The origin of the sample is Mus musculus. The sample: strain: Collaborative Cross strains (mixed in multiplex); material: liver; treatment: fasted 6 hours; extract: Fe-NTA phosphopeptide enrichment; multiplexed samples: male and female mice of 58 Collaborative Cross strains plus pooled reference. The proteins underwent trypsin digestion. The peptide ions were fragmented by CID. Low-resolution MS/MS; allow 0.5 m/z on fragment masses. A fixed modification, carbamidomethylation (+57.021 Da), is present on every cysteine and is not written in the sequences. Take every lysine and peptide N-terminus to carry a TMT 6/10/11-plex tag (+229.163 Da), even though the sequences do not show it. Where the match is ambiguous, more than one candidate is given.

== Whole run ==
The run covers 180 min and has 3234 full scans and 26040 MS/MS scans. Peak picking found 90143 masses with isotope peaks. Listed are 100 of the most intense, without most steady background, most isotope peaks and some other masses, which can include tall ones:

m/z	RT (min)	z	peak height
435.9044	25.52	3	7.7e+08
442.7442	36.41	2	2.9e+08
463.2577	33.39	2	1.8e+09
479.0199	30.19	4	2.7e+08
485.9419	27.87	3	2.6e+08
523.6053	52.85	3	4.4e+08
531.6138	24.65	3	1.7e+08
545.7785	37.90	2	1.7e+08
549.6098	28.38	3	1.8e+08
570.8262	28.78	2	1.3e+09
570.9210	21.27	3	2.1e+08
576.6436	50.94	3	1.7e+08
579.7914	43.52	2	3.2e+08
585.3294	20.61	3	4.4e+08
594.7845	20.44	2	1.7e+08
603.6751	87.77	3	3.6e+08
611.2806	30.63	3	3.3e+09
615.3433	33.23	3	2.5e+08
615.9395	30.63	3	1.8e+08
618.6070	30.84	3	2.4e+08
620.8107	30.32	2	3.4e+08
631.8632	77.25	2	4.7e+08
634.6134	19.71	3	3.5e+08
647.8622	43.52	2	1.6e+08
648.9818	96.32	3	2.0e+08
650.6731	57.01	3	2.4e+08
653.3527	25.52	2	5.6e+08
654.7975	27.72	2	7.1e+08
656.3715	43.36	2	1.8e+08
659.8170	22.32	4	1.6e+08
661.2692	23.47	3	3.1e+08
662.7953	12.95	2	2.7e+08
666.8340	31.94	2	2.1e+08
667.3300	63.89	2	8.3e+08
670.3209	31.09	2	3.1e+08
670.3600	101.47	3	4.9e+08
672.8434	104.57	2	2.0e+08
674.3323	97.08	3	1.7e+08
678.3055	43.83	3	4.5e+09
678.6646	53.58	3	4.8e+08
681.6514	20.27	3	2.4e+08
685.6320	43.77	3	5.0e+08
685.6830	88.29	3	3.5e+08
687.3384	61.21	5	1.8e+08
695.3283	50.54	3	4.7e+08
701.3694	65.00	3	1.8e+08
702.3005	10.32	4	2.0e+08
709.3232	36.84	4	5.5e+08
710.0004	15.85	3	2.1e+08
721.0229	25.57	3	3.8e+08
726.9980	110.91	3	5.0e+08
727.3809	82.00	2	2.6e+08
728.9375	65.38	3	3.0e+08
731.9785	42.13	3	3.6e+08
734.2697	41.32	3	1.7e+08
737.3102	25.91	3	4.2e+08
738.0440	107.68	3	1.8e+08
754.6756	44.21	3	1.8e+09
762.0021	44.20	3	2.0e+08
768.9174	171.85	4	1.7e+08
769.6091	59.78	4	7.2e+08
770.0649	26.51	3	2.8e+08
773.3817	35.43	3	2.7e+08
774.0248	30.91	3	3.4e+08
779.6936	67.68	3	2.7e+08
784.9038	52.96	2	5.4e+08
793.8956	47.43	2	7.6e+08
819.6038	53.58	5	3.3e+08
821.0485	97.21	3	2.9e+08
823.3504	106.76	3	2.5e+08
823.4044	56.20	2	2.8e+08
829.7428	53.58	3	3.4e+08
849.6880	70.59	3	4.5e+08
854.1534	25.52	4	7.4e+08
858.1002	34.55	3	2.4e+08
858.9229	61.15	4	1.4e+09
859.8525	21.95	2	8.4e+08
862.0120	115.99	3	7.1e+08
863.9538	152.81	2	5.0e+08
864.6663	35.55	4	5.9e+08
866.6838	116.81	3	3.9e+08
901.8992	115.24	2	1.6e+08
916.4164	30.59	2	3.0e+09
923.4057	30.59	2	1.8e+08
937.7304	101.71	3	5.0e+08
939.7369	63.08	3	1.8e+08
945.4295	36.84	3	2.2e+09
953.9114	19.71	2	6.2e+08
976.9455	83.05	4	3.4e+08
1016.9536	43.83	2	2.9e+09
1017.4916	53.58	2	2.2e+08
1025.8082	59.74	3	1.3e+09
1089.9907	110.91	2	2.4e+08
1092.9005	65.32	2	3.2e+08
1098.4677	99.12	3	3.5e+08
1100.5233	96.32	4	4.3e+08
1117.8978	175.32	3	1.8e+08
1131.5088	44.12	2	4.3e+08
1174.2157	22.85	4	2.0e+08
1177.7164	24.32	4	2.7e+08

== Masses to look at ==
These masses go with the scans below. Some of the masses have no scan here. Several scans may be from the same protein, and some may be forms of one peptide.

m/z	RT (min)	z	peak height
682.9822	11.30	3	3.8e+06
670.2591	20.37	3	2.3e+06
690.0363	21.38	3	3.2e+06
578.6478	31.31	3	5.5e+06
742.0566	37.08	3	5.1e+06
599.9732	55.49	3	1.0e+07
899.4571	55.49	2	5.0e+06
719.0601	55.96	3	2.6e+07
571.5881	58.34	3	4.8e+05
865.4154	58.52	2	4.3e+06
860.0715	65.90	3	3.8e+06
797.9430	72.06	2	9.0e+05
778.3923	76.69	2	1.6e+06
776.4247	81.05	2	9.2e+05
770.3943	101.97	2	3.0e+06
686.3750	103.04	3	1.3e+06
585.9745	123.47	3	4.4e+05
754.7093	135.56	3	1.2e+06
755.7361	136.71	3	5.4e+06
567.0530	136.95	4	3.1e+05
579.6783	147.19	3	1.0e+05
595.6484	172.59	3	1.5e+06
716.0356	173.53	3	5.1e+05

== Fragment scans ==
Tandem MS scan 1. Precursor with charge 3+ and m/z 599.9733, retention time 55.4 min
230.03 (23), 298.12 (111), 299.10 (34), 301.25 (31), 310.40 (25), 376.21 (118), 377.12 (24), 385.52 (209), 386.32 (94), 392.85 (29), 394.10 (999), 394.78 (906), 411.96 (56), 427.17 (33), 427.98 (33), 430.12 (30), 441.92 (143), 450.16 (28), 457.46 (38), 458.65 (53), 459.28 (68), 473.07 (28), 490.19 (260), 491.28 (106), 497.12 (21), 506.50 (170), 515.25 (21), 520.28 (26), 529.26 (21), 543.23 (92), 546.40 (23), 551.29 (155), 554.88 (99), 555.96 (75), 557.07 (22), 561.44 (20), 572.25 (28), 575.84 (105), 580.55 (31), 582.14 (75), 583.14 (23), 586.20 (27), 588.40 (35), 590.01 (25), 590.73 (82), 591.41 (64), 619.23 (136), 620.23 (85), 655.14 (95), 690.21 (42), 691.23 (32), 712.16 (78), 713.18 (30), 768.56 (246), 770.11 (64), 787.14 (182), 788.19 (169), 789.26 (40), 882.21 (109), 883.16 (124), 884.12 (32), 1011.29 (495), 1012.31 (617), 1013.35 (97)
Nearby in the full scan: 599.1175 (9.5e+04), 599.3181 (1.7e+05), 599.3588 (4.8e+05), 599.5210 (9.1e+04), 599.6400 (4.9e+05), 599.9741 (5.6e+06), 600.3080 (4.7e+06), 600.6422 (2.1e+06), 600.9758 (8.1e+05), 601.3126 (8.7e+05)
Putative IDs:
* S[+79.9663]SVEGLEPAENK [about even, 60%]
* SS[+79.9663]VEGLEPAENK [about even, 40%]
Protein: Signal recognition particle 14 kDa protein (Srp14, P16254)
Matched peaks for the leading candidate:
230.03 23 none
298.12 111 none
299.10 34 none
301.25 31 none
310.40 25 none
376.21 118 y1
377.12 24 y1 isotope
385.52 209 none
386.32 94 none
392.85 29 none
394.10 999 y5++
394.78 906 none
411.96 56 none
427.17 33 none
427.98 33 none
430.12 30 none
441.92 143 b6++
450.16 28 none
457.46 38 none
458.65 53 y6++
459.28 68 none
473.07 28 none
490.19 260 y2
491.28 106 y2 isotope
497.12 21 none
506.50 170 none
515.25 21 y7++
520.28 26 none
529.26 21 none
543.23 92 none
546.40 23 none
551.29 155 none
554.88 99 b8++
555.96 75 none
557.07 22 none
561.44 20 none
572.25 28 none
575.84 105 none
580.55 31 none
582.14 75 none
583.14 23 none
586.20 27 none
588.40 35 none
590.01 25 none
590.73 82 b9++
591.41 64 none
619.23 136 y3
620.23 85 none
655.14 95 b10++
690.21 42 y4
691.23 32 none
712.16 78 b4
713.18 30 b4 isotope
768.56 246 none
770.11 64 none
787.14 182 y5
788.19 169 none
789.26 40 none
882.21 109 b6
883.16 124 none
884.12 32 none
1011.29 495 b7
1012.31 617 none
1013.35 97 none

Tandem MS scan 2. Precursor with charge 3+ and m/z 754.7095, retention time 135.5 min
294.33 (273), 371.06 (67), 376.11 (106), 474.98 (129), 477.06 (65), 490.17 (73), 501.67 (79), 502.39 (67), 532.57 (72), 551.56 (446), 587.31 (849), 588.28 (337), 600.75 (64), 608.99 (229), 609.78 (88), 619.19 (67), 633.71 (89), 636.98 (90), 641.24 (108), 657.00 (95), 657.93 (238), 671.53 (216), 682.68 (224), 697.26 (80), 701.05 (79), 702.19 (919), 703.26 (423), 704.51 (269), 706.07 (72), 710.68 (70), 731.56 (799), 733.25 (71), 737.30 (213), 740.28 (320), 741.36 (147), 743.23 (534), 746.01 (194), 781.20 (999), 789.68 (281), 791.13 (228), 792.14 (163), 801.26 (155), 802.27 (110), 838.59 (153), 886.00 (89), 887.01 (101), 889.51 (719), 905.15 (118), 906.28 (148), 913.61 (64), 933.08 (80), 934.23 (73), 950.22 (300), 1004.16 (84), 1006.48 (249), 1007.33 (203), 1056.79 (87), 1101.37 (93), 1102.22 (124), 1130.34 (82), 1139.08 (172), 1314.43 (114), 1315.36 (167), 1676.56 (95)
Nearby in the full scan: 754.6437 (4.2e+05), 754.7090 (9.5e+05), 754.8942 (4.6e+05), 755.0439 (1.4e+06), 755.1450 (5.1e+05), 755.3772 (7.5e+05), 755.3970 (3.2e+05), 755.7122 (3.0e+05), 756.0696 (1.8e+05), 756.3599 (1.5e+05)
Putative IDs:
* IEFEGQS[+79.9663]VDFVDPNK [almost certain, 99%]
Protein: Carbamoyl-phosphate synthase [ammonia], mitochondrial (Cps1, Q8C196)
Matched peaks:
294.33 273 y3++
371.06 67 none
376.11 106 y1
474.98 129 y6++
477.06 65 none
490.17 73 y2
501.67 79 b7-H3PO4++
502.39 67 none
532.57 72 y7++
551.56 446 b8-H3PO4++
587.31 849 y3
588.28 337 y3 isotope
600.75 64 b8++
608.99 229 b9-H3PO4++
609.78 88 none
619.19 67 b3
633.71 89 none
636.98 90 none
641.24 108 none
657.00 95 none
657.93 238 b9++
671.53 216 none
682.68 224 b10-H3PO4++
697.26 80 none
701.05 79 none
702.19 919 y4
703.26 423 y4 isotope
704.51 269 none
706.07 72 none
710.68 70 none
731.56 799 b10++
733.25 71 none
737.30 213 none
740.28 320 none
741.36 147 none
743.23 534 none
746.01 194 none
781.20 999 b11++
789.68 281 b12-H3PO4++
791.13 228 none
792.14 163 none
801.26 155 y5
802.27 110 none
838.59 153 b12++
886.00 89 none
887.01 101 b13++ or y13-H2O++
889.51 719 none
905.15 118 none
906.28 148 none
913.61 64 none
933.08 80 none
934.23 73 none
950.22 300 none
1004.16 84 none
1006.48 249 none
1007.33 203 none
1056.79 87 none
1101.37 93 none
1102.22 124 none
1130.34 82 none
1139.08 172 none
1314.43 114 b9
1315.36 167 none
1676.56 95 none

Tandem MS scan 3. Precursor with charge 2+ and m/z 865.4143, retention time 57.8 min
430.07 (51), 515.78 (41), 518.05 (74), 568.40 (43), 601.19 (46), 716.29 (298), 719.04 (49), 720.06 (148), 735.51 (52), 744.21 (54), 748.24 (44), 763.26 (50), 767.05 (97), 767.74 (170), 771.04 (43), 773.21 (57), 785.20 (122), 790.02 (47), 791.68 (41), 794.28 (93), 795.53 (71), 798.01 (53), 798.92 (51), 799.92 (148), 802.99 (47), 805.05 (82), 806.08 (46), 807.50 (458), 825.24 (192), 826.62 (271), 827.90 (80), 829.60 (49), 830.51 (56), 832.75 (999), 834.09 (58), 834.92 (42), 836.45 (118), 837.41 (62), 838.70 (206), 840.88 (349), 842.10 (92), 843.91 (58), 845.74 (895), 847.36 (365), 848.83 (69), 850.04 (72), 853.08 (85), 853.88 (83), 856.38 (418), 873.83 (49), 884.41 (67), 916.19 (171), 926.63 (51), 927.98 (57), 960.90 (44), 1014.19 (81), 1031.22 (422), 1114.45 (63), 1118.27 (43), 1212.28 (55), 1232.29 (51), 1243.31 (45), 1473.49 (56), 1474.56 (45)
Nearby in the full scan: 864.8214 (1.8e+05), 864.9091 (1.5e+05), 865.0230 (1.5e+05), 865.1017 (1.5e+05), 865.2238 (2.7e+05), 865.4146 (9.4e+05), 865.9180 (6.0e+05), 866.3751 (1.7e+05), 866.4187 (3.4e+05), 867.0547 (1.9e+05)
Putative IDs:
* GLNSDS[+79.9663]VTEETLR [highly likely, 95%]
* GLNSDSVT[+79.9663]EETLR [less likely, 5%]
Protein: Carbamoyl-phosphate synthase [ammonia], mitochondrial (Cps1, Q8C196)
Matched peaks for the leading candidate:
430.07 51 none
515.78 41 none
518.05 74 y4
568.40 43 none
601.19 46 b4
716.29 298 b5
719.04 49 none
720.06 148 none
735.51 52 none
744.21 54 none
748.24 44 y6
763.26 50 none
767.05 97 none
767.74 170 none
771.04 43 none
773.21 57 none
785.20 122 b6-H3PO4
790.02 47 none
791.68 41 none
794.28 93 none
795.53 71 none
798.01 53 none
798.92 51 none
799.92 148 none
802.99 47 none
805.05 82 none
806.08 46 none
807.50 458 none
825.24 192 none
826.62 271 none
827.90 80 none
829.60 49 none
830.51 56 y7-NH3
832.75 999 none
834.09 58 none
834.92 42 none
836.45 118 none
837.41 62 none
838.70 206 none
840.88 349 none
842.10 92 none
843.91 58 none
845.74 895 none
847.36 365 y7
848.83 69 none
850.04 72 none
853.08 85 none
853.88 83 none
856.38 418 prec-H2O++
873.83 49 none
884.41 67 b7-H3PO4
916.19 171 y8-H3PO4
926.63 51 none
927.98 57 none
960.90 44 none
1014.19 81 y8
1031.22 422 y9-H3PO4
1114.45 63 b9-H3PO4
1118.27 43 y10-H3PO4
1212.28 55 b9
1232.29 51 none
1243.31 45 none
1473.49 56 none
1474.56 45 none

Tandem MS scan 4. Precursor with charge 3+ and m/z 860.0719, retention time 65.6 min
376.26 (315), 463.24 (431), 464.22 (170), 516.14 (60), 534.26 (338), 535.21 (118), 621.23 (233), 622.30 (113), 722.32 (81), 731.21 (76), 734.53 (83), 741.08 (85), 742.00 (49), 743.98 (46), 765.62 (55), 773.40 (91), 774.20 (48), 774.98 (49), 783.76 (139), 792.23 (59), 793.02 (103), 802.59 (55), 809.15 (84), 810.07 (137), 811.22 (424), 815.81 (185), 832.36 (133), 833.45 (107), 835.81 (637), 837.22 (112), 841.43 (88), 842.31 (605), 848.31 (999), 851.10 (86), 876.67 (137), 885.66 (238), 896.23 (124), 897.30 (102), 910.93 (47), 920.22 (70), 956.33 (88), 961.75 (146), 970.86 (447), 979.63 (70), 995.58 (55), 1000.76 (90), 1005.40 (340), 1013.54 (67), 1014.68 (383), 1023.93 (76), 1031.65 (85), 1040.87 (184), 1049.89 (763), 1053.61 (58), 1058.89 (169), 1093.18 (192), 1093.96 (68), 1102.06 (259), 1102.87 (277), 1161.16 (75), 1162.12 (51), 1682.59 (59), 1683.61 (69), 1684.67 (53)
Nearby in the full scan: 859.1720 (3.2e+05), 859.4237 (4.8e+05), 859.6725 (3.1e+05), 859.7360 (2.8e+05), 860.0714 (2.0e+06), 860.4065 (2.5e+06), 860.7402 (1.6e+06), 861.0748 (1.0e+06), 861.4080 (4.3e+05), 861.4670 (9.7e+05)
Putative IDs:
* SFNYS[+79.9663]PSSSTSEVSSTSASK [more likely than not, 75%]
* SFNY[+79.9663]SPSSSTSEVSSTSASK [less likely, 5%]
Protein: Regulation of nuclear pre-mRNA domain-containing protein 2 (Rprd2, Q6NXI6)
Matched peaks for the leading candidate:
376.26 315 y1
463.24 431 y2
464.22 170 none
516.14 60 none
534.26 338 y3
535.21 118 y3 isotope
621.23 233 y4
622.30 113 y4 isotope
722.32 81 y5
731.21 76 none
734.53 83 none
741.08 85 none
742.00 49 none
743.98 46 y13++
765.62 55 none
773.40 91 none
774.20 48 none
774.98 49 none
783.76 139 b12-H2O++ or b12-NH3++
792.23 59 b12++
793.02 103 b13-H3PO4++
802.59 55 none
809.15 84 none
810.07 137 none
811.22 424 none
815.81 185 none
832.36 133 none
833.45 107 none
835.81 637 y15++
837.22 112 none
841.43 88 none
842.31 605 b13++
848.31 999 none
851.10 86 none
876.67 137 none
885.66 238 b14++
896.23 124 none
897.30 102 none
910.93 47 none
920.22 70 none
956.33 88 none
961.75 146 none
970.86 447 none
979.63 70 b16++
995.58 55 y8
1000.76 90 y17++
1005.40 340 b6
1013.54 67 none
1014.68 383 none
1023.93 76 none
1031.65 85 none
1040.87 184 none
1049.89 763 none
1053.61 58 none
1058.89 169 b18++
1093.18 192 b19-H2O++
1093.96 68 none
1102.06 259 b19++
1102.87 277 none
1161.16 75 none
1162.12 51 none
1682.59 59 b13
1683.61 69 b13 isotope
1684.67 53 none

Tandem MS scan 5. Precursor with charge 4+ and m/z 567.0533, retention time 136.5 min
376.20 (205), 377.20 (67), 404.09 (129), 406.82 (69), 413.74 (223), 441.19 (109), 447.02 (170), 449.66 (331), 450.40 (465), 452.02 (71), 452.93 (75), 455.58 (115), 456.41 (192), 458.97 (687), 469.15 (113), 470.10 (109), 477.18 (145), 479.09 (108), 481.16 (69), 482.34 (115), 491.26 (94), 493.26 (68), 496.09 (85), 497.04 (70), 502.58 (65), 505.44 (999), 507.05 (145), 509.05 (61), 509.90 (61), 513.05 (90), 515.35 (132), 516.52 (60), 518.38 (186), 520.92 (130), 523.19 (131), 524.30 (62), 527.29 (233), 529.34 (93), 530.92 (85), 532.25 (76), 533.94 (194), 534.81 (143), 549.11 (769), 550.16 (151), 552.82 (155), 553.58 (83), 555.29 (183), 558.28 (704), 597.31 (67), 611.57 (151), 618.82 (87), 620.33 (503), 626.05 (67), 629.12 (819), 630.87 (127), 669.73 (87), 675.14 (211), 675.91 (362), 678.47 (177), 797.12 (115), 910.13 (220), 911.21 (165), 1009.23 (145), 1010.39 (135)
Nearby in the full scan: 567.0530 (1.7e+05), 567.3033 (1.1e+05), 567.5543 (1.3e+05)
Putative IDs:
* DGS[+79.9663]IDLVINLPNNNTK [highly likely, 90%]
Protein: Carbamoyl-phosphate synthase [ammonia], mitochondrial (Cps1, Q8C196)
Matched peaks:
376.20 205 y1
377.20 67 y1 isotope
404.09 129 none
406.82 69 none
413.74 223 none
441.19 109 none
447.02 170 none
449.66 331 none
450.40 465 none
452.02 71 none
452.93 75 none
455.58 115 none
456.41 192 none
458.97 687 y6++
469.15 113 none
470.10 109 none
477.18 145 y2
479.09 108 none
481.16 69 none
482.34 115 none
491.26 94 none
493.26 68 none
496.09 85 none
497.04 70 none
502.58 65 none
505.44 999 b7++
507.05 145 none
509.05 61 none
509.90 61 none
513.05 90 b8-H3PO4++
515.35 132 none
516.52 60 none
518.38 186 none
520.92 130 none
523.19 131 none
524.30 62 none
527.29 233 none
529.34 93 none
530.92 85 none
532.25 76 none
533.94 194 none
534.81 143 none
549.11 769 none
550.16 151 none
552.82 155 none
553.58 83 none
555.29 183 none
558.28 704 none
597.31 67 none
611.57 151 none
618.82 87 b9++
620.33 503 none
626.05 67 none
629.12 819 y9++
630.87 127 none
669.73 87 none
675.14 211 none
675.91 362 none
678.47 177 y10++
797.12 115 none
910.13 220 none
911.21 165 none
1009.23 145 none
1010.39 135 none

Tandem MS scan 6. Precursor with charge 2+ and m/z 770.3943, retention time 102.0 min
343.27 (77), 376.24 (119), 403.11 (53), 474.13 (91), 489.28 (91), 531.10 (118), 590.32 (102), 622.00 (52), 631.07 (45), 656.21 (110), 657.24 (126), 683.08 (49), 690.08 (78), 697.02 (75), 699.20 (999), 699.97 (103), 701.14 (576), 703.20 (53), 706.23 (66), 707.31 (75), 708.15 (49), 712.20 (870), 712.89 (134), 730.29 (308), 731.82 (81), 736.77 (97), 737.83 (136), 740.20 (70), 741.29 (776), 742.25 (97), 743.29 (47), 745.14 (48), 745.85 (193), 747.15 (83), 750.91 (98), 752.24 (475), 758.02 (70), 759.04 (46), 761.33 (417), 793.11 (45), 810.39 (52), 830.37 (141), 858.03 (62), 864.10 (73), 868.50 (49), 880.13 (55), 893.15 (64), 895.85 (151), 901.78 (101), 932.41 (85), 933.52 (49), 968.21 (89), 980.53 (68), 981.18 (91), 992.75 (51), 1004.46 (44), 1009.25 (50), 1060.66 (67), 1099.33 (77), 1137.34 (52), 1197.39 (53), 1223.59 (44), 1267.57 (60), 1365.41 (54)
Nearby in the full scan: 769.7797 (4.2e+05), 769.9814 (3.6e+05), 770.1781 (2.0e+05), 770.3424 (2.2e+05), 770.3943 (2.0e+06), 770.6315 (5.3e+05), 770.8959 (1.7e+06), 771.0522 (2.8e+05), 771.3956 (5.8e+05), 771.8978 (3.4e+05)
Putative IDs:
* IMGTS[+79.9663]PLQIDR [more likely than not, 75%]
* IMGT[+79.9663]SPLQIDR [less likely, 25%]
Protein: Carbamoyl-phosphate synthase [ammonia], mitochondrial (Cps1, Q8C196)
Matched peaks for the leading candidate:
343.27 77 b1
376.24 119 none
403.11 53 y3
474.13 91 b2
489.28 91 none
531.10 118 y4 or b3
590.32 102 y10-H2O++
622.00 52 none
631.07 45 none
656.21 110 none
657.24 126 none
683.08 49 none
690.08 78 none
697.02 75 none
699.20 999 none
699.97 103 none
701.14 576 b5-H3PO4
703.20 53 none
706.23 66 none
707.31 75 none
708.15 49 none
712.20 870 none
712.89 134 none
730.29 308 none
731.82 81 none
736.77 97 none
737.83 136 none
740.20 70 none
741.29 776 y6
742.25 97 y6 isotope
743.29 47 none
745.14 48 none
745.85 193 none
747.15 83 none
750.91 98 none
752.24 475 none
758.02 70 none
759.04 46 none
761.33 417 prec-H2O++
793.11 45 none
810.39 52 y7-H3PO4
830.37 141 none
858.03 62 none
864.10 73 none
868.50 49 none
880.13 55 none
893.15 64 none
895.85 151 none
901.78 101 none
932.41 85 none
933.52 49 none
968.21 89 y9-H3PO4
980.53 68 none
981.18 91 none
992.75 51 none
1004.46 44 none
1009.25 50 none
1060.66 67 none
1099.33 77 y10-H3PO4
1137.34 52 b8
1197.39 53 y10
1223.59 44 none
1267.57 60 b10-H3PO4
1365.41 54 b10

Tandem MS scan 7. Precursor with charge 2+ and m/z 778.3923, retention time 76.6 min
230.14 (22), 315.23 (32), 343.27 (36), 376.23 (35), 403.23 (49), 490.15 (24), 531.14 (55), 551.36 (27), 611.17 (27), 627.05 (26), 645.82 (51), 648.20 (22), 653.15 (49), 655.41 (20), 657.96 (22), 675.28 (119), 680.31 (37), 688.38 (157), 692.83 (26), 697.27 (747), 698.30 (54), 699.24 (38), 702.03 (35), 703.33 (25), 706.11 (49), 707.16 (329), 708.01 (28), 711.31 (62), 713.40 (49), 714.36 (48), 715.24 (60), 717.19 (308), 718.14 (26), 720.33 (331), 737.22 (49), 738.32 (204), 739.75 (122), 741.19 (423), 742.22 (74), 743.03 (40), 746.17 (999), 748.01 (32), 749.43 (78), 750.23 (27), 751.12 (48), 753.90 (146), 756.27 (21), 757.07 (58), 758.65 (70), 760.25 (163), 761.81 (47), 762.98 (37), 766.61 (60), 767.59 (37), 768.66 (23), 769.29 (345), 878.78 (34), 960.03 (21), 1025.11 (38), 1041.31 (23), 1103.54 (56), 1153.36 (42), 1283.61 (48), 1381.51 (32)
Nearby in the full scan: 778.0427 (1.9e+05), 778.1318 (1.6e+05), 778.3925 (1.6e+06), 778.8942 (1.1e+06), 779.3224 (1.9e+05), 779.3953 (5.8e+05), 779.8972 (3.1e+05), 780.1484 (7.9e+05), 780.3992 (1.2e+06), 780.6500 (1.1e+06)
Putative IDs:
* IM[+15.9949]GTS[+79.9663]PLQIDR [almost certain, 98%]
Protein: Carbamoyl-phosphate synthase [ammonia], mitochondrial (Cps1, Q8C196)
Matched peaks:
230.14 22 none
315.23 32 a1
343.27 36 b1
376.23 35 none
403.23 49 y3
490.15 24 b2
531.14 55 y4
551.36 27 none
611.17 27 none
627.05 26 none
645.82 51 none
648.20 22 none
653.15 49 none
655.41 20 none
657.96 22 none
675.28 119 none
680.31 37 none
688.38 157 none
692.83 26 none
697.27 747 none
698.30 54 none
699.24 38 none
702.03 35 none
703.33 25 none
706.11 49 none
707.16 329 none
708.01 28 none
711.31 62 none
713.40 49 none
714.36 48 none
715.24 60 none
717.19 308 b5-H3PO4
718.14 26 b5-H3PO4 isotope
720.33 331 none
737.22 49 none
738.32 204 none
739.75 122 none
741.19 423 y6
742.22 74 y6 isotope
743.03 40 none
746.17 999 none
748.01 32 none
749.43 78 none
750.23 27 none
751.12 48 none
753.90 146 none
756.27 21 none
757.07 58 none
758.65 70 none
760.25 163 none
761.81 47 none
762.98 37 none
766.61 60 none
767.59 37 none
768.66 23 none
769.29 345 prec-H2O++
878.78 34 none
960.03 21 none
1025.11 38 none
1041.31 23 none
1103.54 56 none
1153.36 42 none
1283.61 48 b10-H3PO4
1381.51 32 none

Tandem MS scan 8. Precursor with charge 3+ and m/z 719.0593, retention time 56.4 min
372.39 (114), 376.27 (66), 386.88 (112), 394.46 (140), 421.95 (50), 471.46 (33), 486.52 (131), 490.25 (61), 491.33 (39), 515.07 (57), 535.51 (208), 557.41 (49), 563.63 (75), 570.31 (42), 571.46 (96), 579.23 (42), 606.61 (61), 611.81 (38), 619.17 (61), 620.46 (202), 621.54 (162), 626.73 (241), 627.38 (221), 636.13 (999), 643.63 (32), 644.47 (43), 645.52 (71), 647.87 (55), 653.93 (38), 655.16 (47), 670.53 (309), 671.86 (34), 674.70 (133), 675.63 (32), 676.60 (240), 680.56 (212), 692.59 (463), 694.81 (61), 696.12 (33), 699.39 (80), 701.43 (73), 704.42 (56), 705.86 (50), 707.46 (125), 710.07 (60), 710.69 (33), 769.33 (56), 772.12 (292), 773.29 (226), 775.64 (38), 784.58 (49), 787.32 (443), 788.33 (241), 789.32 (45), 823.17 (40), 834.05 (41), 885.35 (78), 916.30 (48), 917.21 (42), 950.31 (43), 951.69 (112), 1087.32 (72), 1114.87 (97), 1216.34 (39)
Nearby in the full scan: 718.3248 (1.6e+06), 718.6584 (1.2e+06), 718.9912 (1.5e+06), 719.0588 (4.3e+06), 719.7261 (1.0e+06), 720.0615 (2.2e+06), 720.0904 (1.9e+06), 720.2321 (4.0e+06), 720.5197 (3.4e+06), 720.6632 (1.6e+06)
Putative IDs:
* KSS[+79.9663]VEGLEPAENK [about even, 60%]
* KS[+79.9663]SVEGLEPAENK [about even, 40%]
Protein: Signal recognition particle 14 kDa protein (Srp14, P16254)
Matched peaks for the leading candidate:
372.39 114 b3-H3PO4++
376.27 66 y1
386.88 112 none
394.46 140 y5++
421.95 50 b4-H3PO4++
471.46 33 none
486.52 131 b5-H3PO4++
490.25 61 y2
491.33 39 none
515.07 57 none
535.51 208 b5++ or y8-NH3++
557.41 49 none
563.63 75 none
570.31 42 none
571.46 96 b7-H3PO4++
579.23 42 none
606.61 61 none
611.81 38 none
619.17 61 none
620.46 202 b7++
621.54 162 none
626.73 241 none
627.38 221 none
636.13 999 b8-H3PO4++
643.63 32 none
644.47 43 none
645.52 71 none
647.87 55 none
653.93 38 none
655.16 47 none
670.53 309 none
671.86 34 none
674.70 133 b2
675.63 32 b2 isotope
676.60 240 none
680.56 212 none
692.59 463 y11-H3PO4++
694.81 61 none
696.12 33 none
699.39 80 none
701.43 73 none
704.42 56 none
705.86 50 none
707.46 125 none
710.07 60 none
710.69 33 none
769.33 56 none
772.12 292 none
773.29 226 none
775.64 38 none
784.58 49 b11-H3PO4++
787.32 443 y5
788.33 241 y5 isotope
789.32 45 none
823.17 40 none
834.05 41 none
885.35 78 none
916.30 48 none
917.21 42 none
950.31 43 none
951.69 112 none
1087.32 72 none
1114.87 97 none
1216.34 39 none

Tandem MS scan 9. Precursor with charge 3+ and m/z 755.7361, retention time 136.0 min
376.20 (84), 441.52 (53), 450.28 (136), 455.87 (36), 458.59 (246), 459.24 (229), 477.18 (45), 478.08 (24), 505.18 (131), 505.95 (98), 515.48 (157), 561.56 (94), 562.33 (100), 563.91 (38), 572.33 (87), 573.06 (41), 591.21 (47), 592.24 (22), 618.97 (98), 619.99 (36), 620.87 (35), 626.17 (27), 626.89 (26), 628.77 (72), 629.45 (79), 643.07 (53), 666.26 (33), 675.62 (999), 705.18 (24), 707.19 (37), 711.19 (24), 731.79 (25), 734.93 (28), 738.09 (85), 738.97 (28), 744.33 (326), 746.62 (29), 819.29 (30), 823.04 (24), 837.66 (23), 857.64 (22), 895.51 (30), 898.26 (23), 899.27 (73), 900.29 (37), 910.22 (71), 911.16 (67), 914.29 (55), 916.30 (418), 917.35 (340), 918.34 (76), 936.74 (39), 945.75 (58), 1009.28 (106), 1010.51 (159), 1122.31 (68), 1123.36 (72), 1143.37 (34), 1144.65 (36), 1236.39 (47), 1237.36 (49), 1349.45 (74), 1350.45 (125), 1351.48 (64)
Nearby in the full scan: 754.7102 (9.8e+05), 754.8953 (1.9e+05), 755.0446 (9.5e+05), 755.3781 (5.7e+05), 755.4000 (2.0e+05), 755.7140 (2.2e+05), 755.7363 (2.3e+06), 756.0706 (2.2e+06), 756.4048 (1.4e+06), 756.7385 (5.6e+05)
The same neutral mass as scan 5, in a different charge state and at about the same time. Recurring here: that scan's b7++, b9++, y1, y2, y6++ and y9++.
Putative IDs:
* DGS[+79.9663]IDLVINLPNNNTK [almost certain, 99%]
Protein: Carbamoyl-phosphate synthase [ammonia], mitochondrial (Cps1, Q8C196)
Matched peaks:
376.20 84 y1
441.52 53 none
450.28 136 none
455.87 36 none
458.59 246 y6++
459.24 229 none
477.18 45 y2
478.08 24 none
505.18 131 b7++
505.95 98 none
515.48 157 y7++
561.56 94 b8++
562.33 100 none
563.91 38 none
572.33 87 y8++
573.06 41 none
591.21 47 y3
592.24 22 y3 isotope
618.97 98 b9++
619.99 36 none
620.87 35 none
626.17 27 b10-H3PO4++
626.89 26 none
628.77 72 y9++
629.45 79 none
643.07 53 none
666.26 33 none
675.62 999 b10++
705.18 24 y4
707.19 37 none
711.19 24 none
731.79 25 b12-H3PO4++
734.93 28 y11++
738.09 85 none
738.97 28 none
744.33 326 none
746.62 29 none
819.29 30 y5
823.04 24 none
837.66 23 none
857.64 22 none
895.51 30 none
898.26 23 y6-H2O
899.27 73 y6-NH3
900.29 37 y6-NH3 isotope
910.22 71 b6
911.16 67 none
914.29 55 none
916.30 418 y6
917.35 340 none
918.34 76 none
936.74 39 none
945.75 58 none
1009.28 106 b7
1010.51 159 none
1122.31 68 b8
1123.36 72 none
1143.37 34 y8
1144.65 36 none
1236.39 47 b9
1237.36 49 none
1349.45 74 b10
1350.45 125 none
1351.48 64 none

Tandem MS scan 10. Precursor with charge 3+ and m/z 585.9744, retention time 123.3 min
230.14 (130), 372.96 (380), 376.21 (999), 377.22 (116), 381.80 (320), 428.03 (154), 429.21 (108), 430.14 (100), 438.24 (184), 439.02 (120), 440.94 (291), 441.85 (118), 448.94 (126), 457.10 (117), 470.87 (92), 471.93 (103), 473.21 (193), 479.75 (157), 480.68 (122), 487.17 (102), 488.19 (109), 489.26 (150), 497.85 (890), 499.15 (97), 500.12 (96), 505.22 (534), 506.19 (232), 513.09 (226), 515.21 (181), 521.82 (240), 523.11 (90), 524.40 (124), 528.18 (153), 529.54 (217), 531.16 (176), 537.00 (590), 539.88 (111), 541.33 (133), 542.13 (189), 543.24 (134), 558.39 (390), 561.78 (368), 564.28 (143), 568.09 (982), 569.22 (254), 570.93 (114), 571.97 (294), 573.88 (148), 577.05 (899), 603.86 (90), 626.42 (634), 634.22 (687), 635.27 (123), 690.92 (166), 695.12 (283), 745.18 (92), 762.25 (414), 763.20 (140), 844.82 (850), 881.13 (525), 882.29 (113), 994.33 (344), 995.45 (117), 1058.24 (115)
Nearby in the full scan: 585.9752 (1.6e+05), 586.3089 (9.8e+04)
Putative IDs:
* S[+79.9663]LGQWLQEEK [almost certain, 99%]
Protein: Carbamoyl-phosphate synthase [ammonia], mitochondrial (Cps1, Q8C196)
Matched peaks:
230.14 130 none
372.96 380 none
376.21 999 y1
377.22 116 y1 isotope
381.80 320 y4++
428.03 154 none
429.21 108 none
430.14 100 none
438.24 184 y5++
439.02 120 none
440.94 291 none
441.85 118 none
448.94 126 b6-H3PO4++
457.10 117 none
470.87 92 none
471.93 103 none
473.21 193 none
479.75 157 none
480.68 122 none
487.17 102 y2-H2O
488.19 109 y2-NH3
489.26 150 none
497.85 890 b6++
499.15 97 none
500.12 96 none
505.22 534 y2
506.19 232 y2 isotope
513.09 226 none
515.21 181 none
521.82 240 none
523.11 90 none
524.40 124 none
528.18 153 none
529.54 217 none
531.16 176 y6++
537.00 590 none
539.88 111 none
541.33 133 none
542.13 189 none
543.24 134 none
558.39 390 none
561.78 368 b7++
564.28 143 none
568.09 982 none
569.22 254 none
570.93 114 none
571.97 294 none
573.88 148 none
577.05 899 b8-H3PO4++
603.86 90 none
626.42 634 b8++
634.22 687 y3
635.27 123 y3 isotope
690.92 166 b9++
695.12 283 b4
745.18 92 none
762.25 414 y4
763.20 140 y4 isotope
844.82 850 none
881.13 525 b5
882.29 113 b5 isotope
994.33 344 b6
995.45 117 b6 isotope
1058.24 115 none

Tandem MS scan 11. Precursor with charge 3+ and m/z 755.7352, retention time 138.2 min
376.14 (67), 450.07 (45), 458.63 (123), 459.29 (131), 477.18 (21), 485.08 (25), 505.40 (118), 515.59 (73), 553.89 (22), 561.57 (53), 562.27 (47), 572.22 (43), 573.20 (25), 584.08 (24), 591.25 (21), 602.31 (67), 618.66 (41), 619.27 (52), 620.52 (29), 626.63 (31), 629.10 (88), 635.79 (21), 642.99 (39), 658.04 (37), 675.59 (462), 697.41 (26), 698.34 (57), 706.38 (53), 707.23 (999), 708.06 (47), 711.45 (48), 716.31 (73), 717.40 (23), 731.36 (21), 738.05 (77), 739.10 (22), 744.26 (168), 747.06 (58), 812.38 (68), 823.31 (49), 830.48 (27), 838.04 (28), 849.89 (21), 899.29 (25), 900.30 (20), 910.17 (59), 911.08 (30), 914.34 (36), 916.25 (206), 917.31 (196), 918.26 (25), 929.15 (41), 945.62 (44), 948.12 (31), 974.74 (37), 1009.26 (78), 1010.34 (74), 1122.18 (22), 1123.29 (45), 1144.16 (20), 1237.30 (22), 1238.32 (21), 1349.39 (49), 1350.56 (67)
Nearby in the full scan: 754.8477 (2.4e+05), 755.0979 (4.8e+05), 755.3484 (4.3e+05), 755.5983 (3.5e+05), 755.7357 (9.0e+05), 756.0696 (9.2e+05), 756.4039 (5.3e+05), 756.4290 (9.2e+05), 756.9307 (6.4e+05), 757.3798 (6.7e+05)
The same neutral mass as scan 5, in a different charge state, but 2 min later. Shared peaks include that scan's b7++, y1, y2, y6++ and y9++.
Putative IDs:
* DGS[+79.9663]IDLVINLPNNNTK [almost certain, 99%]
Protein: Carbamoyl-phosphate synthase [ammonia], mitochondrial (Cps1, Q8C196)
Matched peaks:
376.14 67 y1
450.07 45 none
458.63 123 y6++
459.29 131 none
477.18 21 y2
485.08 25 none
505.40 118 b7++
515.59 73 none
553.89 22 none
561.57 53 none
562.27 47 none
572.22 43 y8++
573.20 25 none
584.08 24 b4-H3PO4
591.25 21 y3
602.31 67 none
618.66 41 none
619.27 52 none
620.52 29 none
626.63 31 none
629.10 88 y9++
635.79 21 none
642.99 39 none
658.04 37 none
675.59 462 b10++
697.41 26 none
698.34 57 none
706.38 53 none
707.23 999 none
708.06 47 none
711.45 48 none
716.31 73 none
717.40 23 none
731.36 21 none
738.05 77 none
739.10 22 none
744.26 168 none
747.06 58 none
812.38 68 b6-H3PO4
823.31 49 none
830.48 27 none
838.04 28 none
849.89 21 none
899.29 25 none
900.30 20 none
910.17 59 b6
911.08 30 b6 isotope
914.34 36 none
916.25 206 y6
917.31 196 none
918.26 25 none
929.15 41 none
945.62 44 none
948.12 31 none
974.74 37 none
1009.26 78 b7
1010.34 74 none
1122.18 22 none
1123.29 45 none
1144.16 20 none
1237.30 22 none
1238.32 21 none
1349.39 49 b10
1350.56 67 none

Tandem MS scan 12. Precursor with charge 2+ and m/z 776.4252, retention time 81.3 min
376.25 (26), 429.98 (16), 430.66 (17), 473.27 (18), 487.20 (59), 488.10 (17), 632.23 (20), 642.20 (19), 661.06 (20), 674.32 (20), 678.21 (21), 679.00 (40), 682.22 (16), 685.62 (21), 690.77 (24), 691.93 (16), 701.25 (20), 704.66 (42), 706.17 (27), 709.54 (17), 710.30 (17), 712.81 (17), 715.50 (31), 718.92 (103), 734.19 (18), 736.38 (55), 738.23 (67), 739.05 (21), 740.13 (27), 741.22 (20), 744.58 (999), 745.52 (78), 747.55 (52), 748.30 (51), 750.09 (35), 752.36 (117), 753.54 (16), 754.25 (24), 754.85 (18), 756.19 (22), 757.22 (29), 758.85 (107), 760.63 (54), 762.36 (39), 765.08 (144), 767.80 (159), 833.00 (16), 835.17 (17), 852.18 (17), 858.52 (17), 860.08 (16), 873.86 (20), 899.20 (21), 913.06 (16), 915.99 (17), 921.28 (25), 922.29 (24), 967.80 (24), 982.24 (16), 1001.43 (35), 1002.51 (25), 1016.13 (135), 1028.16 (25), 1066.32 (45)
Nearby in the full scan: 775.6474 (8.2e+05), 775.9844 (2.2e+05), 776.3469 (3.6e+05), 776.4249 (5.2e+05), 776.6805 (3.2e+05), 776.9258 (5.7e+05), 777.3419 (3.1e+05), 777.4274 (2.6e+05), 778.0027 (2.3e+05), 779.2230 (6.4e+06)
Putative IDs: not identified

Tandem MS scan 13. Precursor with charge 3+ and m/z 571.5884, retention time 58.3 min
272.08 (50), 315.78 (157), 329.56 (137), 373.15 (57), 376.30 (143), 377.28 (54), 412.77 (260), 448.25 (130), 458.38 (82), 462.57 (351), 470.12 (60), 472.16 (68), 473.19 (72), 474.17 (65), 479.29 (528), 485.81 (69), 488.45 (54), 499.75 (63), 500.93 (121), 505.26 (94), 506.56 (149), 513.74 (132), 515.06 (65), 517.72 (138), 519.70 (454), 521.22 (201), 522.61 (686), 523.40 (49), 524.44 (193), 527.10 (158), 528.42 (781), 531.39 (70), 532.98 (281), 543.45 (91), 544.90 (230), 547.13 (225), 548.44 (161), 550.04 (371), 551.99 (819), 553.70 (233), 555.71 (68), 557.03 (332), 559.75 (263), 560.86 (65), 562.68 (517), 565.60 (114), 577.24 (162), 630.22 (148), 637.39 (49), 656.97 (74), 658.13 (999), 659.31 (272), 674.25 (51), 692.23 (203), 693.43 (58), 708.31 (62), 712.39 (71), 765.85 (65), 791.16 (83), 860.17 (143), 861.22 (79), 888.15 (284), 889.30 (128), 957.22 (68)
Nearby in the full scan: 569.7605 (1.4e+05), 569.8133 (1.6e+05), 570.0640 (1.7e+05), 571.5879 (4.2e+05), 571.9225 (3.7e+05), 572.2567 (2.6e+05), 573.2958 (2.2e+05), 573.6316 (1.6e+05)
Putative IDs:
* MCHPS[+79.9663]VDGFTPR [highly likely, 95%]
Protein: Carbamoyl-phosphate synthase [ammonia], mitochondrial (Cps1, Q8C196)
Matched peaks:
272.08 50 y2
315.78 157 none
329.56 137 b3++
373.15 57 y3
376.30 143 none
377.28 54 none
412.77 260 b5-H3PO4++
448.25 130 none
458.38 82 none
462.57 351 b6-H3PO4++
470.12 60 none
472.16 68 none
473.19 72 none
474.17 65 none
479.29 528 y9-H3PO4++ or y8++
485.81 69 none
488.45 54 none
499.75 63 none
500.93 121 none
505.26 94 none
506.56 149 none
513.74 132 none
515.06 65 none
517.72 138 none
519.70 454 b7-H3PO4++
521.22 201 b2
522.61 686 none
523.40 49 none
524.44 193 none
527.10 158 none
528.42 781 y9++
531.39 70 none
532.98 281 none
543.45 91 none
544.90 230 none
547.13 225 none
548.44 161 b8-H3PO4++
550.04 371 none
551.99 819 none
553.70 233 none
555.71 68 none
557.03 332 none
559.75 263 b7-H2O++
560.86 65 none
562.68 517 none
565.60 114 prec-H2O+++
577.24 162 y5
630.22 148 a3
637.39 49 none
656.97 74 none
658.13 999 b3
659.31 272 b3 isotope
674.25 51 y6-H2O
692.23 203 y6
693.43 58 y6 isotope
708.31 62 none
712.39 71 none
765.85 65 none
791.16 83 y7
860.17 143 none
861.22 79 none
888.15 284 none
889.30 128 none
957.22 68 none

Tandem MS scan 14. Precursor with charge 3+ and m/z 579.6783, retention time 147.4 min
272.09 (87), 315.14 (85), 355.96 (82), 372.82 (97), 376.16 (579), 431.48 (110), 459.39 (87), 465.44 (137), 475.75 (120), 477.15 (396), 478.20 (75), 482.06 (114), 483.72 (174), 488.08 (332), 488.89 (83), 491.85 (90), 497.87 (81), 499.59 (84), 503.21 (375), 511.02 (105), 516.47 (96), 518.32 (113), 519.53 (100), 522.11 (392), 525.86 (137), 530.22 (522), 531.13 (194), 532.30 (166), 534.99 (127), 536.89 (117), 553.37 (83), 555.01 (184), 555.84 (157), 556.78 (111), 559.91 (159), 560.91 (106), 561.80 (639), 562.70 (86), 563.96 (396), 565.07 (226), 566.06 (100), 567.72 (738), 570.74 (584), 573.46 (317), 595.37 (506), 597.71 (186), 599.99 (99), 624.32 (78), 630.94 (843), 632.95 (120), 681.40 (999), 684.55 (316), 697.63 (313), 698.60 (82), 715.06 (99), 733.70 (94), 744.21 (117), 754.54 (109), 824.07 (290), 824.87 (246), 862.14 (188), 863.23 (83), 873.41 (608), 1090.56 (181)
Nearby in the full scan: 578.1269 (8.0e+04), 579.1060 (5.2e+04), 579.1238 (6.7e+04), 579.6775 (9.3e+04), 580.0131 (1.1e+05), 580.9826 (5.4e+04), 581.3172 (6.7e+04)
Putative IDs:
* TLGVDFIDVATK [highly likely, 85%]
Protein: Carbamoyl-phosphate synthase [ammonia], mitochondrial (Cps1, Q8C196)
Matched peaks:
272.09 87 none
315.14 85 none
355.96 82 none
372.82 97 none
376.16 579 y1
431.48 110 b6++
459.39 87 none
465.44 137 none
475.75 120 none
477.15 396 y2
478.20 75 y2 isotope
482.06 114 none
483.72 174 none
488.08 332 b7++
488.89 83 none
491.85 90 none
497.87 81 none
499.59 84 none
503.21 375 none
511.02 105 none
516.47 96 none
518.32 113 none
519.53 100 none
522.11 392 none
525.86 137 none
530.22 522 none
531.13 194 none
532.30 166 none
534.99 127 none
536.89 117 b8-H2O++
553.37 83 none
555.01 184 none
555.84 157 none
556.78 111 none
559.91 159 none
560.91 106 none
561.80 639 none
562.70 86 none
563.96 396 none
565.07 226 none
566.06 100 none
567.72 738 none
570.74 584 none
573.46 317 prec-H2O+++
595.37 506 b9++
597.71 186 none
599.99 99 none
624.32 78 none
630.94 843 b10++
632.95 120 none
681.40 999 b11++
684.55 316 none
697.63 313 none
698.60 82 none
715.06 99 none
733.70 94 none
744.21 117 none
754.54 109 none
824.07 290 none
824.87 246 none
862.14 188 none
863.23 83 none
873.41 608 none
1090.56 181 b8

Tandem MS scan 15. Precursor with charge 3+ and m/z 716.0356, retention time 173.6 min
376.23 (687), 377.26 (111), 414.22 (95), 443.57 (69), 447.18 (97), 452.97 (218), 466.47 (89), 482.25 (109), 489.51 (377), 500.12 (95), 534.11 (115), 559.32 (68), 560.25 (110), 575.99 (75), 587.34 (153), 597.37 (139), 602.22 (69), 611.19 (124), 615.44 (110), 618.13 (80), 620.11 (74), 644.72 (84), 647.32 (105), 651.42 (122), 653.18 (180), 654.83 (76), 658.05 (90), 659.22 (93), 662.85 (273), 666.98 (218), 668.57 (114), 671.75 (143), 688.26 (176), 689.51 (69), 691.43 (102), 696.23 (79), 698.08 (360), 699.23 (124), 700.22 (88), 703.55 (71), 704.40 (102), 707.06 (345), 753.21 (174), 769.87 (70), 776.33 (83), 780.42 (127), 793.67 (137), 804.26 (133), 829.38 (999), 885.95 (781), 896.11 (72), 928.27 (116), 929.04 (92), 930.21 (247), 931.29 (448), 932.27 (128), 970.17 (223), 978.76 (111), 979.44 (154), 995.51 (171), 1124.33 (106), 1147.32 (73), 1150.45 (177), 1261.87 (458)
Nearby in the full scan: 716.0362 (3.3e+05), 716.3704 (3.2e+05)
Putative IDs:
* IAPS[+79.9663]FAVESMEDALK [highly likely, 85%]
Protein: Carbamoyl-phosphate synthase [ammonia], mitochondrial (Cps1, Q8C196)
Matched peaks:
376.23 687 y1
377.26 111 y1 isotope
414.22 95 b2
443.57 69 none
447.18 97 none
452.97 218 none
466.47 89 none
482.25 109 none
489.51 377 y2
500.12 95 none
534.11 115 none
559.32 68 none
560.25 110 y3
575.99 75 none
587.34 153 none
597.37 139 b9-H2O++
602.22 69 none
611.19 124 none
615.44 110 none
618.13 80 none
620.11 74 none
644.72 84 none
647.32 105 none
651.42 122 none
653.18 180 none
654.83 76 none
658.05 90 none
659.22 93 none
662.85 273 b10-H2O++
666.98 218 none
668.57 114 none
671.75 143 b10++
688.26 176 none
689.51 69 none
691.43 102 none
696.23 79 none
698.08 360 none
699.23 124 none
700.22 88 none
703.55 71 none
704.40 102 none
707.06 345 none
753.21 174 none
769.87 70 y12-H3PO4++
776.33 83 none
780.42 127 b13-H3PO4++
793.67 137 none
804.26 133 y5
829.38 999 b13++
885.95 781 b14++
896.11 72 none
928.27 116 none
929.04 92 none
930.21 247 none
931.29 448 none
932.27 128 none
970.17 223 none
978.76 111 none
979.44 154 none
995.51 171 b7
1124.33 106 none
1147.32 73 none
1150.45 177 none
1261.87 458 none

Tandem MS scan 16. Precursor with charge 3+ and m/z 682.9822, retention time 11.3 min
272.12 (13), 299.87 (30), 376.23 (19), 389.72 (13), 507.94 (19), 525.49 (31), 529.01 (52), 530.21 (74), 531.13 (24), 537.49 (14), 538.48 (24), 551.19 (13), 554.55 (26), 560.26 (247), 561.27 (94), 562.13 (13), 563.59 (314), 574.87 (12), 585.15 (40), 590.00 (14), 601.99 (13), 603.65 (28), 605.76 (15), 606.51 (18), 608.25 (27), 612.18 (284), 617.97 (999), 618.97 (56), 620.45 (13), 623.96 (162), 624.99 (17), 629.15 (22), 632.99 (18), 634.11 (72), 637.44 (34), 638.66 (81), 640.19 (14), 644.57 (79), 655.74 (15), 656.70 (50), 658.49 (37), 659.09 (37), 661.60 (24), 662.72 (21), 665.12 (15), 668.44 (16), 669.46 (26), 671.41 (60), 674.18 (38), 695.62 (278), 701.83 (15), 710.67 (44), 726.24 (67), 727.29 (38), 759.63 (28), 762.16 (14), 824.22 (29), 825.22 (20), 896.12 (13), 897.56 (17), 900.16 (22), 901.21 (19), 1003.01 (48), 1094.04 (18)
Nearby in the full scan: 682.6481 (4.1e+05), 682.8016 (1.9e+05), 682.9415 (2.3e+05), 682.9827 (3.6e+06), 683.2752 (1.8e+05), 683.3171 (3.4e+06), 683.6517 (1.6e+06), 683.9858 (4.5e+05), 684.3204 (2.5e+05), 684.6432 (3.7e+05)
Putative IDs:
* GNEPGSERS[+79.9663]PS[+79.9663]PSK [highly likely, 90%]
* GNEPGSERS[+79.9663]PSPS[+79.9663]K [less likely, 5%]
Protein: Regulation of nuclear pre-mRNA domain-containing protein 2 (Rprd2, Q6NXI6)
Matched peaks for the leading candidate:
272.12 13 none
299.87 30 none
376.23 19 none
389.72 13 none
507.94 19 none
525.49 31 y7-H3PO4++
529.01 52 b8++
530.21 74 b3
531.13 24 b3 isotope
537.49 14 none
538.48 24 none
551.19 13 none
554.55 26 none
560.26 247 y3
561.27 94 y3 isotope
562.13 13 none
563.59 314 b9-H3PO4++
574.87 12 none
585.15 40 none
590.00 14 none
601.99 13 none
603.65 28 none
605.76 15 none
606.51 18 none
608.25 27 none
612.18 284 b9++ or b10-H3PO4++
617.97 999 none
618.97 56 none
620.45 13 none
623.96 162 none
624.99 17 none
629.15 22 none
632.99 18 none
634.11 72 none
637.44 34 none
638.66 81 y8++
640.19 14 none
644.57 79 none
655.74 15 none
656.70 50 none
658.49 37 none
659.09 37 none
661.60 24 none
662.72 21 none
665.12 15 none
668.44 16 none
669.46 26 none
671.41 60 none
674.18 38 none
695.62 278 b11-H3PO4++
701.83 15 none
710.67 44 none
726.24 67 y5-H3PO4
727.29 38 none
759.63 28 none
762.16 14 none
824.22 29 none
825.22 20 none
896.12 13 none
897.56 17 none
900.16 22 none
901.21 19 none
1003.01 48 none
1094.04 18 none

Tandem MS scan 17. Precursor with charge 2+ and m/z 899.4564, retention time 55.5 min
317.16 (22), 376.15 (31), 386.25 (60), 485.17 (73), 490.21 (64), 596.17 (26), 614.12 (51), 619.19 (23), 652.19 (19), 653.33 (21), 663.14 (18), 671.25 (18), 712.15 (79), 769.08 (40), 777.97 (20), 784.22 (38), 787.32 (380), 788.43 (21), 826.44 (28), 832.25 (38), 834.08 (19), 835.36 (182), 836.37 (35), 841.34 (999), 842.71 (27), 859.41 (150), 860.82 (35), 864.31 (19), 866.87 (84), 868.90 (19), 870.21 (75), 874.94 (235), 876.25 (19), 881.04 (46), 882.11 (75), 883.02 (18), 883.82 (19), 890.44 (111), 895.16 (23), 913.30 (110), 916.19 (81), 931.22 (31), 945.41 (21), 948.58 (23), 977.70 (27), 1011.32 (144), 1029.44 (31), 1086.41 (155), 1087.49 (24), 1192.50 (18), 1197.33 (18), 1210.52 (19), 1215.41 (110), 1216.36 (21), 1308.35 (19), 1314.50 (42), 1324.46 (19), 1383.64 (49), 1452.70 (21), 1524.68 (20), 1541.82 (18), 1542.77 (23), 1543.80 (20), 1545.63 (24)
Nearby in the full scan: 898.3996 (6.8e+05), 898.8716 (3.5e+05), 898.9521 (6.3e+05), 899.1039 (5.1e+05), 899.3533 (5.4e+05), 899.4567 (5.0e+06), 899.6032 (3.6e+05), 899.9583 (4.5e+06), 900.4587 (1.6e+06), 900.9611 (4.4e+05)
Putative IDs:
* SS[+79.9663]VEGLEPAENK [highly likely, 95%]
* S[+79.9663]SVEGLEPAENK [less likely, 5%]
Protein: Signal recognition particle 14 kDa protein (Srp14, P16254)
Matched peaks for the leading candidate:
317.16 22 b1
376.15 31 y1
386.25 60 none
485.17 73 b3-H3PO4
490.21 64 y2
596.17 26 none
614.12 51 b4-H3PO4
619.19 23 y3
652.19 19 none
653.33 21 none
663.14 18 none
671.25 18 b5-H3PO4
712.15 79 b4
769.08 40 b5
777.97 20 none
784.22 38 b6-H3PO4
787.32 380 y5
788.43 21 y5 isotope
826.44 28 none
832.25 38 none
834.08 19 none
835.36 182 none
836.37 35 none
841.34 999 none
842.71 27 none
859.41 150 none
860.82 35 none
864.31 19 none
866.87 84 none
868.90 19 none
870.21 75 none
874.94 235 none
876.25 19 none
881.04 46 none
882.11 75 b6
883.02 18 b6 isotope
883.82 19 none
890.44 111 prec-H2O++
895.16 23 none
913.30 110 b7-H3PO4
916.19 81 y6
931.22 31 none
945.41 21 none
948.58 23 none
977.70 27 none
1011.32 144 b7
1029.44 31 y7
1086.41 155 y8
1087.49 24 y8 isotope
1192.50 18 none
1197.33 18 none
1210.52 19 b10-H3PO4
1215.41 110 y9
1216.36 21 y9 isotope
1308.35 19 none
1314.50 42 y10
1324.46 19 b11-H3PO4
1383.64 49 y11-H3PO4
1452.70 21 none
1524.68 20 none
1541.82 18 none
1542.77 23 none
1543.80 20 none
1545.63 24 none

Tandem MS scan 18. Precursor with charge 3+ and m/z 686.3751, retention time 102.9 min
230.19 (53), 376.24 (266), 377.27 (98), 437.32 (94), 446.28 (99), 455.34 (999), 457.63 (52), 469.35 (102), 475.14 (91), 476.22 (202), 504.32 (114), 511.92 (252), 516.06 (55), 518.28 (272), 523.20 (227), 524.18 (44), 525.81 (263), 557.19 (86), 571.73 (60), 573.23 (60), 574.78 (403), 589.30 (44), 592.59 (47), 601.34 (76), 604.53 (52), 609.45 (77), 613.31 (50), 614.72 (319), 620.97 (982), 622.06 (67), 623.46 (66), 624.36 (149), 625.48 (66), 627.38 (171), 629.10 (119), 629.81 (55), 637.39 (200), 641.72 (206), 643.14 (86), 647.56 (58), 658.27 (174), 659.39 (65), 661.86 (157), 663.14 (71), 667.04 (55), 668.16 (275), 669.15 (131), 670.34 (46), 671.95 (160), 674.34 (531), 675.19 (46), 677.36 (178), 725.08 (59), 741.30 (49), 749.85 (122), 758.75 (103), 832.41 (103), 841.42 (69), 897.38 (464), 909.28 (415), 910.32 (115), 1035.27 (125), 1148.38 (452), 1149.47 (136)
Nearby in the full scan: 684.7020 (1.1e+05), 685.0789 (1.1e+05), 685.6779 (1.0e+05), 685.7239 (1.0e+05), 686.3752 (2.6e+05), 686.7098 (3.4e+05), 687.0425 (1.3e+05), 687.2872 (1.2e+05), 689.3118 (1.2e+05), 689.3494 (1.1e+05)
Putative IDs:
* ASVGQS[+79.9663]PVLPSTTFK [highly likely, 95%]
Protein: Regulation of nuclear pre-mRNA domain-containing protein 2 (Rprd2, Q6NXI6)
Matched peaks:
230.19 53 none
376.24 266 y1
377.27 98 y1 isotope
437.32 94 none
446.28 99 none
455.34 999 y6++
457.63 52 none
469.35 102 b8-H3PO4++
475.14 91 none
476.22 202 none
504.32 114 none
511.92 252 y7++
516.06 55 none
518.28 272 b8++
523.20 227 y2
524.18 44 y2 isotope
525.81 263 b9-H3PO4++
557.19 86 none
571.73 60 none
573.23 60 none
574.78 403 b9++
589.30 44 none
592.59 47 none
601.34 76 none
604.53 52 none
609.45 77 none
613.31 50 none
614.72 319 none
620.97 982 none
622.06 67 none
623.46 66 b10++
624.36 149 y3
625.48 66 y3 isotope
627.38 171 none
629.10 119 none
629.81 55 none
637.39 200 none
641.72 206 none
643.14 86 none
647.56 58 none
658.27 174 none
659.39 65 none
661.86 157 none
663.14 71 none
667.04 55 b11++
668.16 275 b12-H3PO4++
669.15 131 none
670.34 46 none
671.95 160 none
674.34 531 none
675.19 46 none
677.36 178 none
725.08 59 none
741.30 49 b6-H3PO4
749.85 122 none
758.75 103 b13-H2O++
832.41 103 b14-H2O++
841.42 69 b14++
897.38 464 none
909.28 415 y6
910.32 115 y6 isotope
1035.27 125 b8
1148.38 452 b9
1149.47 136 b9 isotope

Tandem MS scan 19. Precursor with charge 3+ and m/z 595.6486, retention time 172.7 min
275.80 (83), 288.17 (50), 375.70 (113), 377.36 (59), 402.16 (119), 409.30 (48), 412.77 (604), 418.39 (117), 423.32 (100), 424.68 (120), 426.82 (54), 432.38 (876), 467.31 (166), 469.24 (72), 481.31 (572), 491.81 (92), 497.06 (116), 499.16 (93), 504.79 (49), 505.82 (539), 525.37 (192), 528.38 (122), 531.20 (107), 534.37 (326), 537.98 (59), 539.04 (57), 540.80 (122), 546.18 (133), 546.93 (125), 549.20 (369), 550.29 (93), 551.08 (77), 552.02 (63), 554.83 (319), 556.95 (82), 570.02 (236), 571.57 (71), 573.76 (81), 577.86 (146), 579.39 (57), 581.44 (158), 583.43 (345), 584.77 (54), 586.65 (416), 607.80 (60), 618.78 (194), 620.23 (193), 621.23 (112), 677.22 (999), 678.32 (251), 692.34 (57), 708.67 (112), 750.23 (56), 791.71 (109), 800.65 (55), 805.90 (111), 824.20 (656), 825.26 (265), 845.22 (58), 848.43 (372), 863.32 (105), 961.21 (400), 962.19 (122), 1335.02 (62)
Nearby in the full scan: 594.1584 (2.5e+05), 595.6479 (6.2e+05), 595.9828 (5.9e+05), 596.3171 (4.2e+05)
Putative IDs:
* LSS[+79.9663]PPGLFGAFNIR [more likely than not, 80%]
* LS[+79.9663]SPPGLFGAFNIR [less likely, 15%]
Protein: Regulation of nuclear pre-mRNA domain-containing protein 2 (Rprd2, Q6NXI6)
Matched peaks for the leading candidate:
275.80 83 none
288.17 50 y2
375.70 113 none
377.36 59 none
402.16 119 y3
409.30 48 none
412.77 604 y7++
418.39 117 none
423.32 100 none
424.68 120 b6++
426.82 54 none
432.38 876 b7-H3PO4++
467.31 166 none
469.24 72 y8++
481.31 572 b7++
491.81 92 none
497.06 116 none
499.16 93 b3-H3PO4
504.79 49 none
505.82 539 b8-H3PO4++
525.37 192 none
528.38 122 none
531.20 107 y4-H2O
534.37 326 b9-H3PO4++
537.98 59 none
539.04 57 none
540.80 122 none
546.18 133 none
546.93 125 none
549.20 369 y4
550.29 93 y4 isotope
551.08 77 none
552.02 63 none
554.83 319 b8++
556.95 82 none
570.02 236 b10-H3PO4++
571.57 71 none
573.76 81 none
577.86 146 none
579.39 57 none
581.44 158 none
583.43 345 b9++
584.77 54 none
586.65 416 none
607.80 60 none
618.78 194 b10++
620.23 193 y5
621.23 112 none
677.22 999 y6
678.32 251 none
692.34 57 b11++
708.67 112 none
750.23 56 b6-H3PO4
791.71 109 none
800.65 55 none
805.90 111 b13++
824.20 656 y7
825.26 265 y7 isotope
845.22 58 none
848.43 372 b6
863.32 105 b7-H3PO4
961.21 400 b7
962.19 122 b7 isotope
1335.02 62 none

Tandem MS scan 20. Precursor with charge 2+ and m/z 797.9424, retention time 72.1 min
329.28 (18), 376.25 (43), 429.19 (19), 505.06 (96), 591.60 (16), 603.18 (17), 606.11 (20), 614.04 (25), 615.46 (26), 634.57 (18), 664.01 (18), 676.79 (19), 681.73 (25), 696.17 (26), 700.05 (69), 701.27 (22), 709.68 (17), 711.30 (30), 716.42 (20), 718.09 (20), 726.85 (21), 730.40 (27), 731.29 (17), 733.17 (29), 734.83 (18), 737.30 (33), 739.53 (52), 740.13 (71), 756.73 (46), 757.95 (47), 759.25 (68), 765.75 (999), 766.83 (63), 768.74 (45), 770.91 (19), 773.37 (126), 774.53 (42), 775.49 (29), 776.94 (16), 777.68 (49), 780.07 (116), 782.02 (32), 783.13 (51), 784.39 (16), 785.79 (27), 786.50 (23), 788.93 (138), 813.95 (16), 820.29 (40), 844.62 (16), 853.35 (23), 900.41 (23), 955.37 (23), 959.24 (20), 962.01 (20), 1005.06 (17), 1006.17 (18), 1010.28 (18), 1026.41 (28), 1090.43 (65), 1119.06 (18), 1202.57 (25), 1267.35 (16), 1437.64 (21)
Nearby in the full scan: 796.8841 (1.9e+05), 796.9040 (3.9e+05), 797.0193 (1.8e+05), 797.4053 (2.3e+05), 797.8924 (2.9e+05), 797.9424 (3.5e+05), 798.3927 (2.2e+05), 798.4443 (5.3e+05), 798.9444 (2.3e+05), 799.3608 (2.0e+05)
Putative IDs:
* VM[+15.9949]IGESIDEK [more likely than not, 75%]
Protein: Carbamoyl-phosphate synthase [ammonia], mitochondrial (Cps1, Q8C196), if the peptide is right
Matched peaks:
329.28 18 none
376.25 43 y1
429.19 19 none
505.06 96 y2
591.60 16 none
603.18 17 none
606.11 20 none
614.04 25 none
615.46 26 none
634.57 18 none
664.01 18 none
676.79 19 none
681.73 25 none
696.17 26 none
700.05 69 none
701.27 22 none
709.68 17 none
711.30 30 none
716.42 20 none
718.09 20 none
726.85 21 none
730.40 27 none
731.29 17 none
733.17 29 y4
734.83 18 none
737.30 33 none
739.53 52 none
740.13 71 none
756.73 46 none
757.95 47 none
759.25 68 none
765.75 999 none
766.83 63 none
768.74 45 none
770.91 19 none
773.37 126 none
774.53 42 none
775.49 29 none
776.94 16 none
777.68 49 none
780.07 116 none
782.02 32 none
783.13 51 none
784.39 16 none
785.79 27 none
786.50 23 none
788.93 138 prec-H2O++
813.95 16 none
820.29 40 y5
844.62 16 none
853.35 23 none
900.41 23 none
955.37 23 none
959.24 20 none
962.01 20 none
1005.06 17 none
1006.17 18 none
1010.28 18 none
1026.41 28 none
1090.43 65 b8
1119.06 18 none
1202.57 25 none
1267.35 16 none
1437.64 21 none

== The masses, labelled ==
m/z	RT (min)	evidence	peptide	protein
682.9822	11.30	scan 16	GNEPGSERS[+79.9663]PS[+79.9663]PSK (site uncertain)	Rprd2
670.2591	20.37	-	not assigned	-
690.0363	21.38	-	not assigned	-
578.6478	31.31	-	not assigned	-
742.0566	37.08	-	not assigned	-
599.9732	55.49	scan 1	S[+79.9663]SVEGLEPAENK (site uncertain)	Srp14
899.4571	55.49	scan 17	SS[+79.9663]VEGLEPAENK (site uncertain)	Srp14
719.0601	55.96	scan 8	KSS[+79.9663]VEGLEPAENK (site uncertain)	Srp14
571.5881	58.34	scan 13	MCHPS[+79.9663]VDGFTPR	Cps1
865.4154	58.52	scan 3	GLNSDS[+79.9663]VTEETLR (site uncertain)	Cps1
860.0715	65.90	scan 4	SFNYS[+79.9663]PSSSTSEVSSTSASK (site uncertain)	Rprd2
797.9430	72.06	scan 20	VM[+15.9949]IGESIDEK (uncertain)	Cps1, if the peptide is right
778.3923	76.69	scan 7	IM[+15.9949]GTS[+79.9663]PLQIDR	Cps1
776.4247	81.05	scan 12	not assigned	-
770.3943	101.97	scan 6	IMGTS[+79.9663]PLQIDR (site uncertain)	Cps1
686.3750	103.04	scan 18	ASVGQS[+79.9663]PVLPSTTFK	Rprd2
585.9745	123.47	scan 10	S[+79.9663]LGQWLQEEK	Cps1
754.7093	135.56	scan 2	IEFEGQS[+79.9663]VDFVDPNK	Cps1
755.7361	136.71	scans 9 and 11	DGS[+79.9663]IDLVINLPNNNTK	Cps1
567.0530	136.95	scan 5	DGS[+79.9663]IDLVINLPNNNTK	Cps1
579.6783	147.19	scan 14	TLGVDFIDVATK	Cps1
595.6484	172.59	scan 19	LSS[+79.9663]PPGLFGAFNIR (site uncertain)	Rprd2
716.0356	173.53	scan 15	IAPS[+79.9663]FAVESMEDALK	Cps1

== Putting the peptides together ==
- Scans 1, 8 and 17: 2 peptides of Signal recognition particle 14 kDa protein (Srp14, P16254). These scans cover residues 43-55 of its 110 residues.
- Scans 2, 3, 5, 6, 7, 9, 10, 11, 13, 14 and 15: 8 peptides of Carbamoyl-phosphate synthase [ammonia], mitochondrial (Cps1, Q8C196). These scans cover residues 148-157, 183-197, 561-575, 815-826, 893-905, 1075-1085, 1270-1281 and 1429-1444 of its 1500 residues. Scan 20 may belong here too.
- Scans 4, 16, 18 and 19: 4 peptides of Regulation of nuclear pre-mRNA domain-containing protein 2 (Rprd2, Q6NXI6). These scans cover residues 608-642 and 925-952 of its 1469 residues.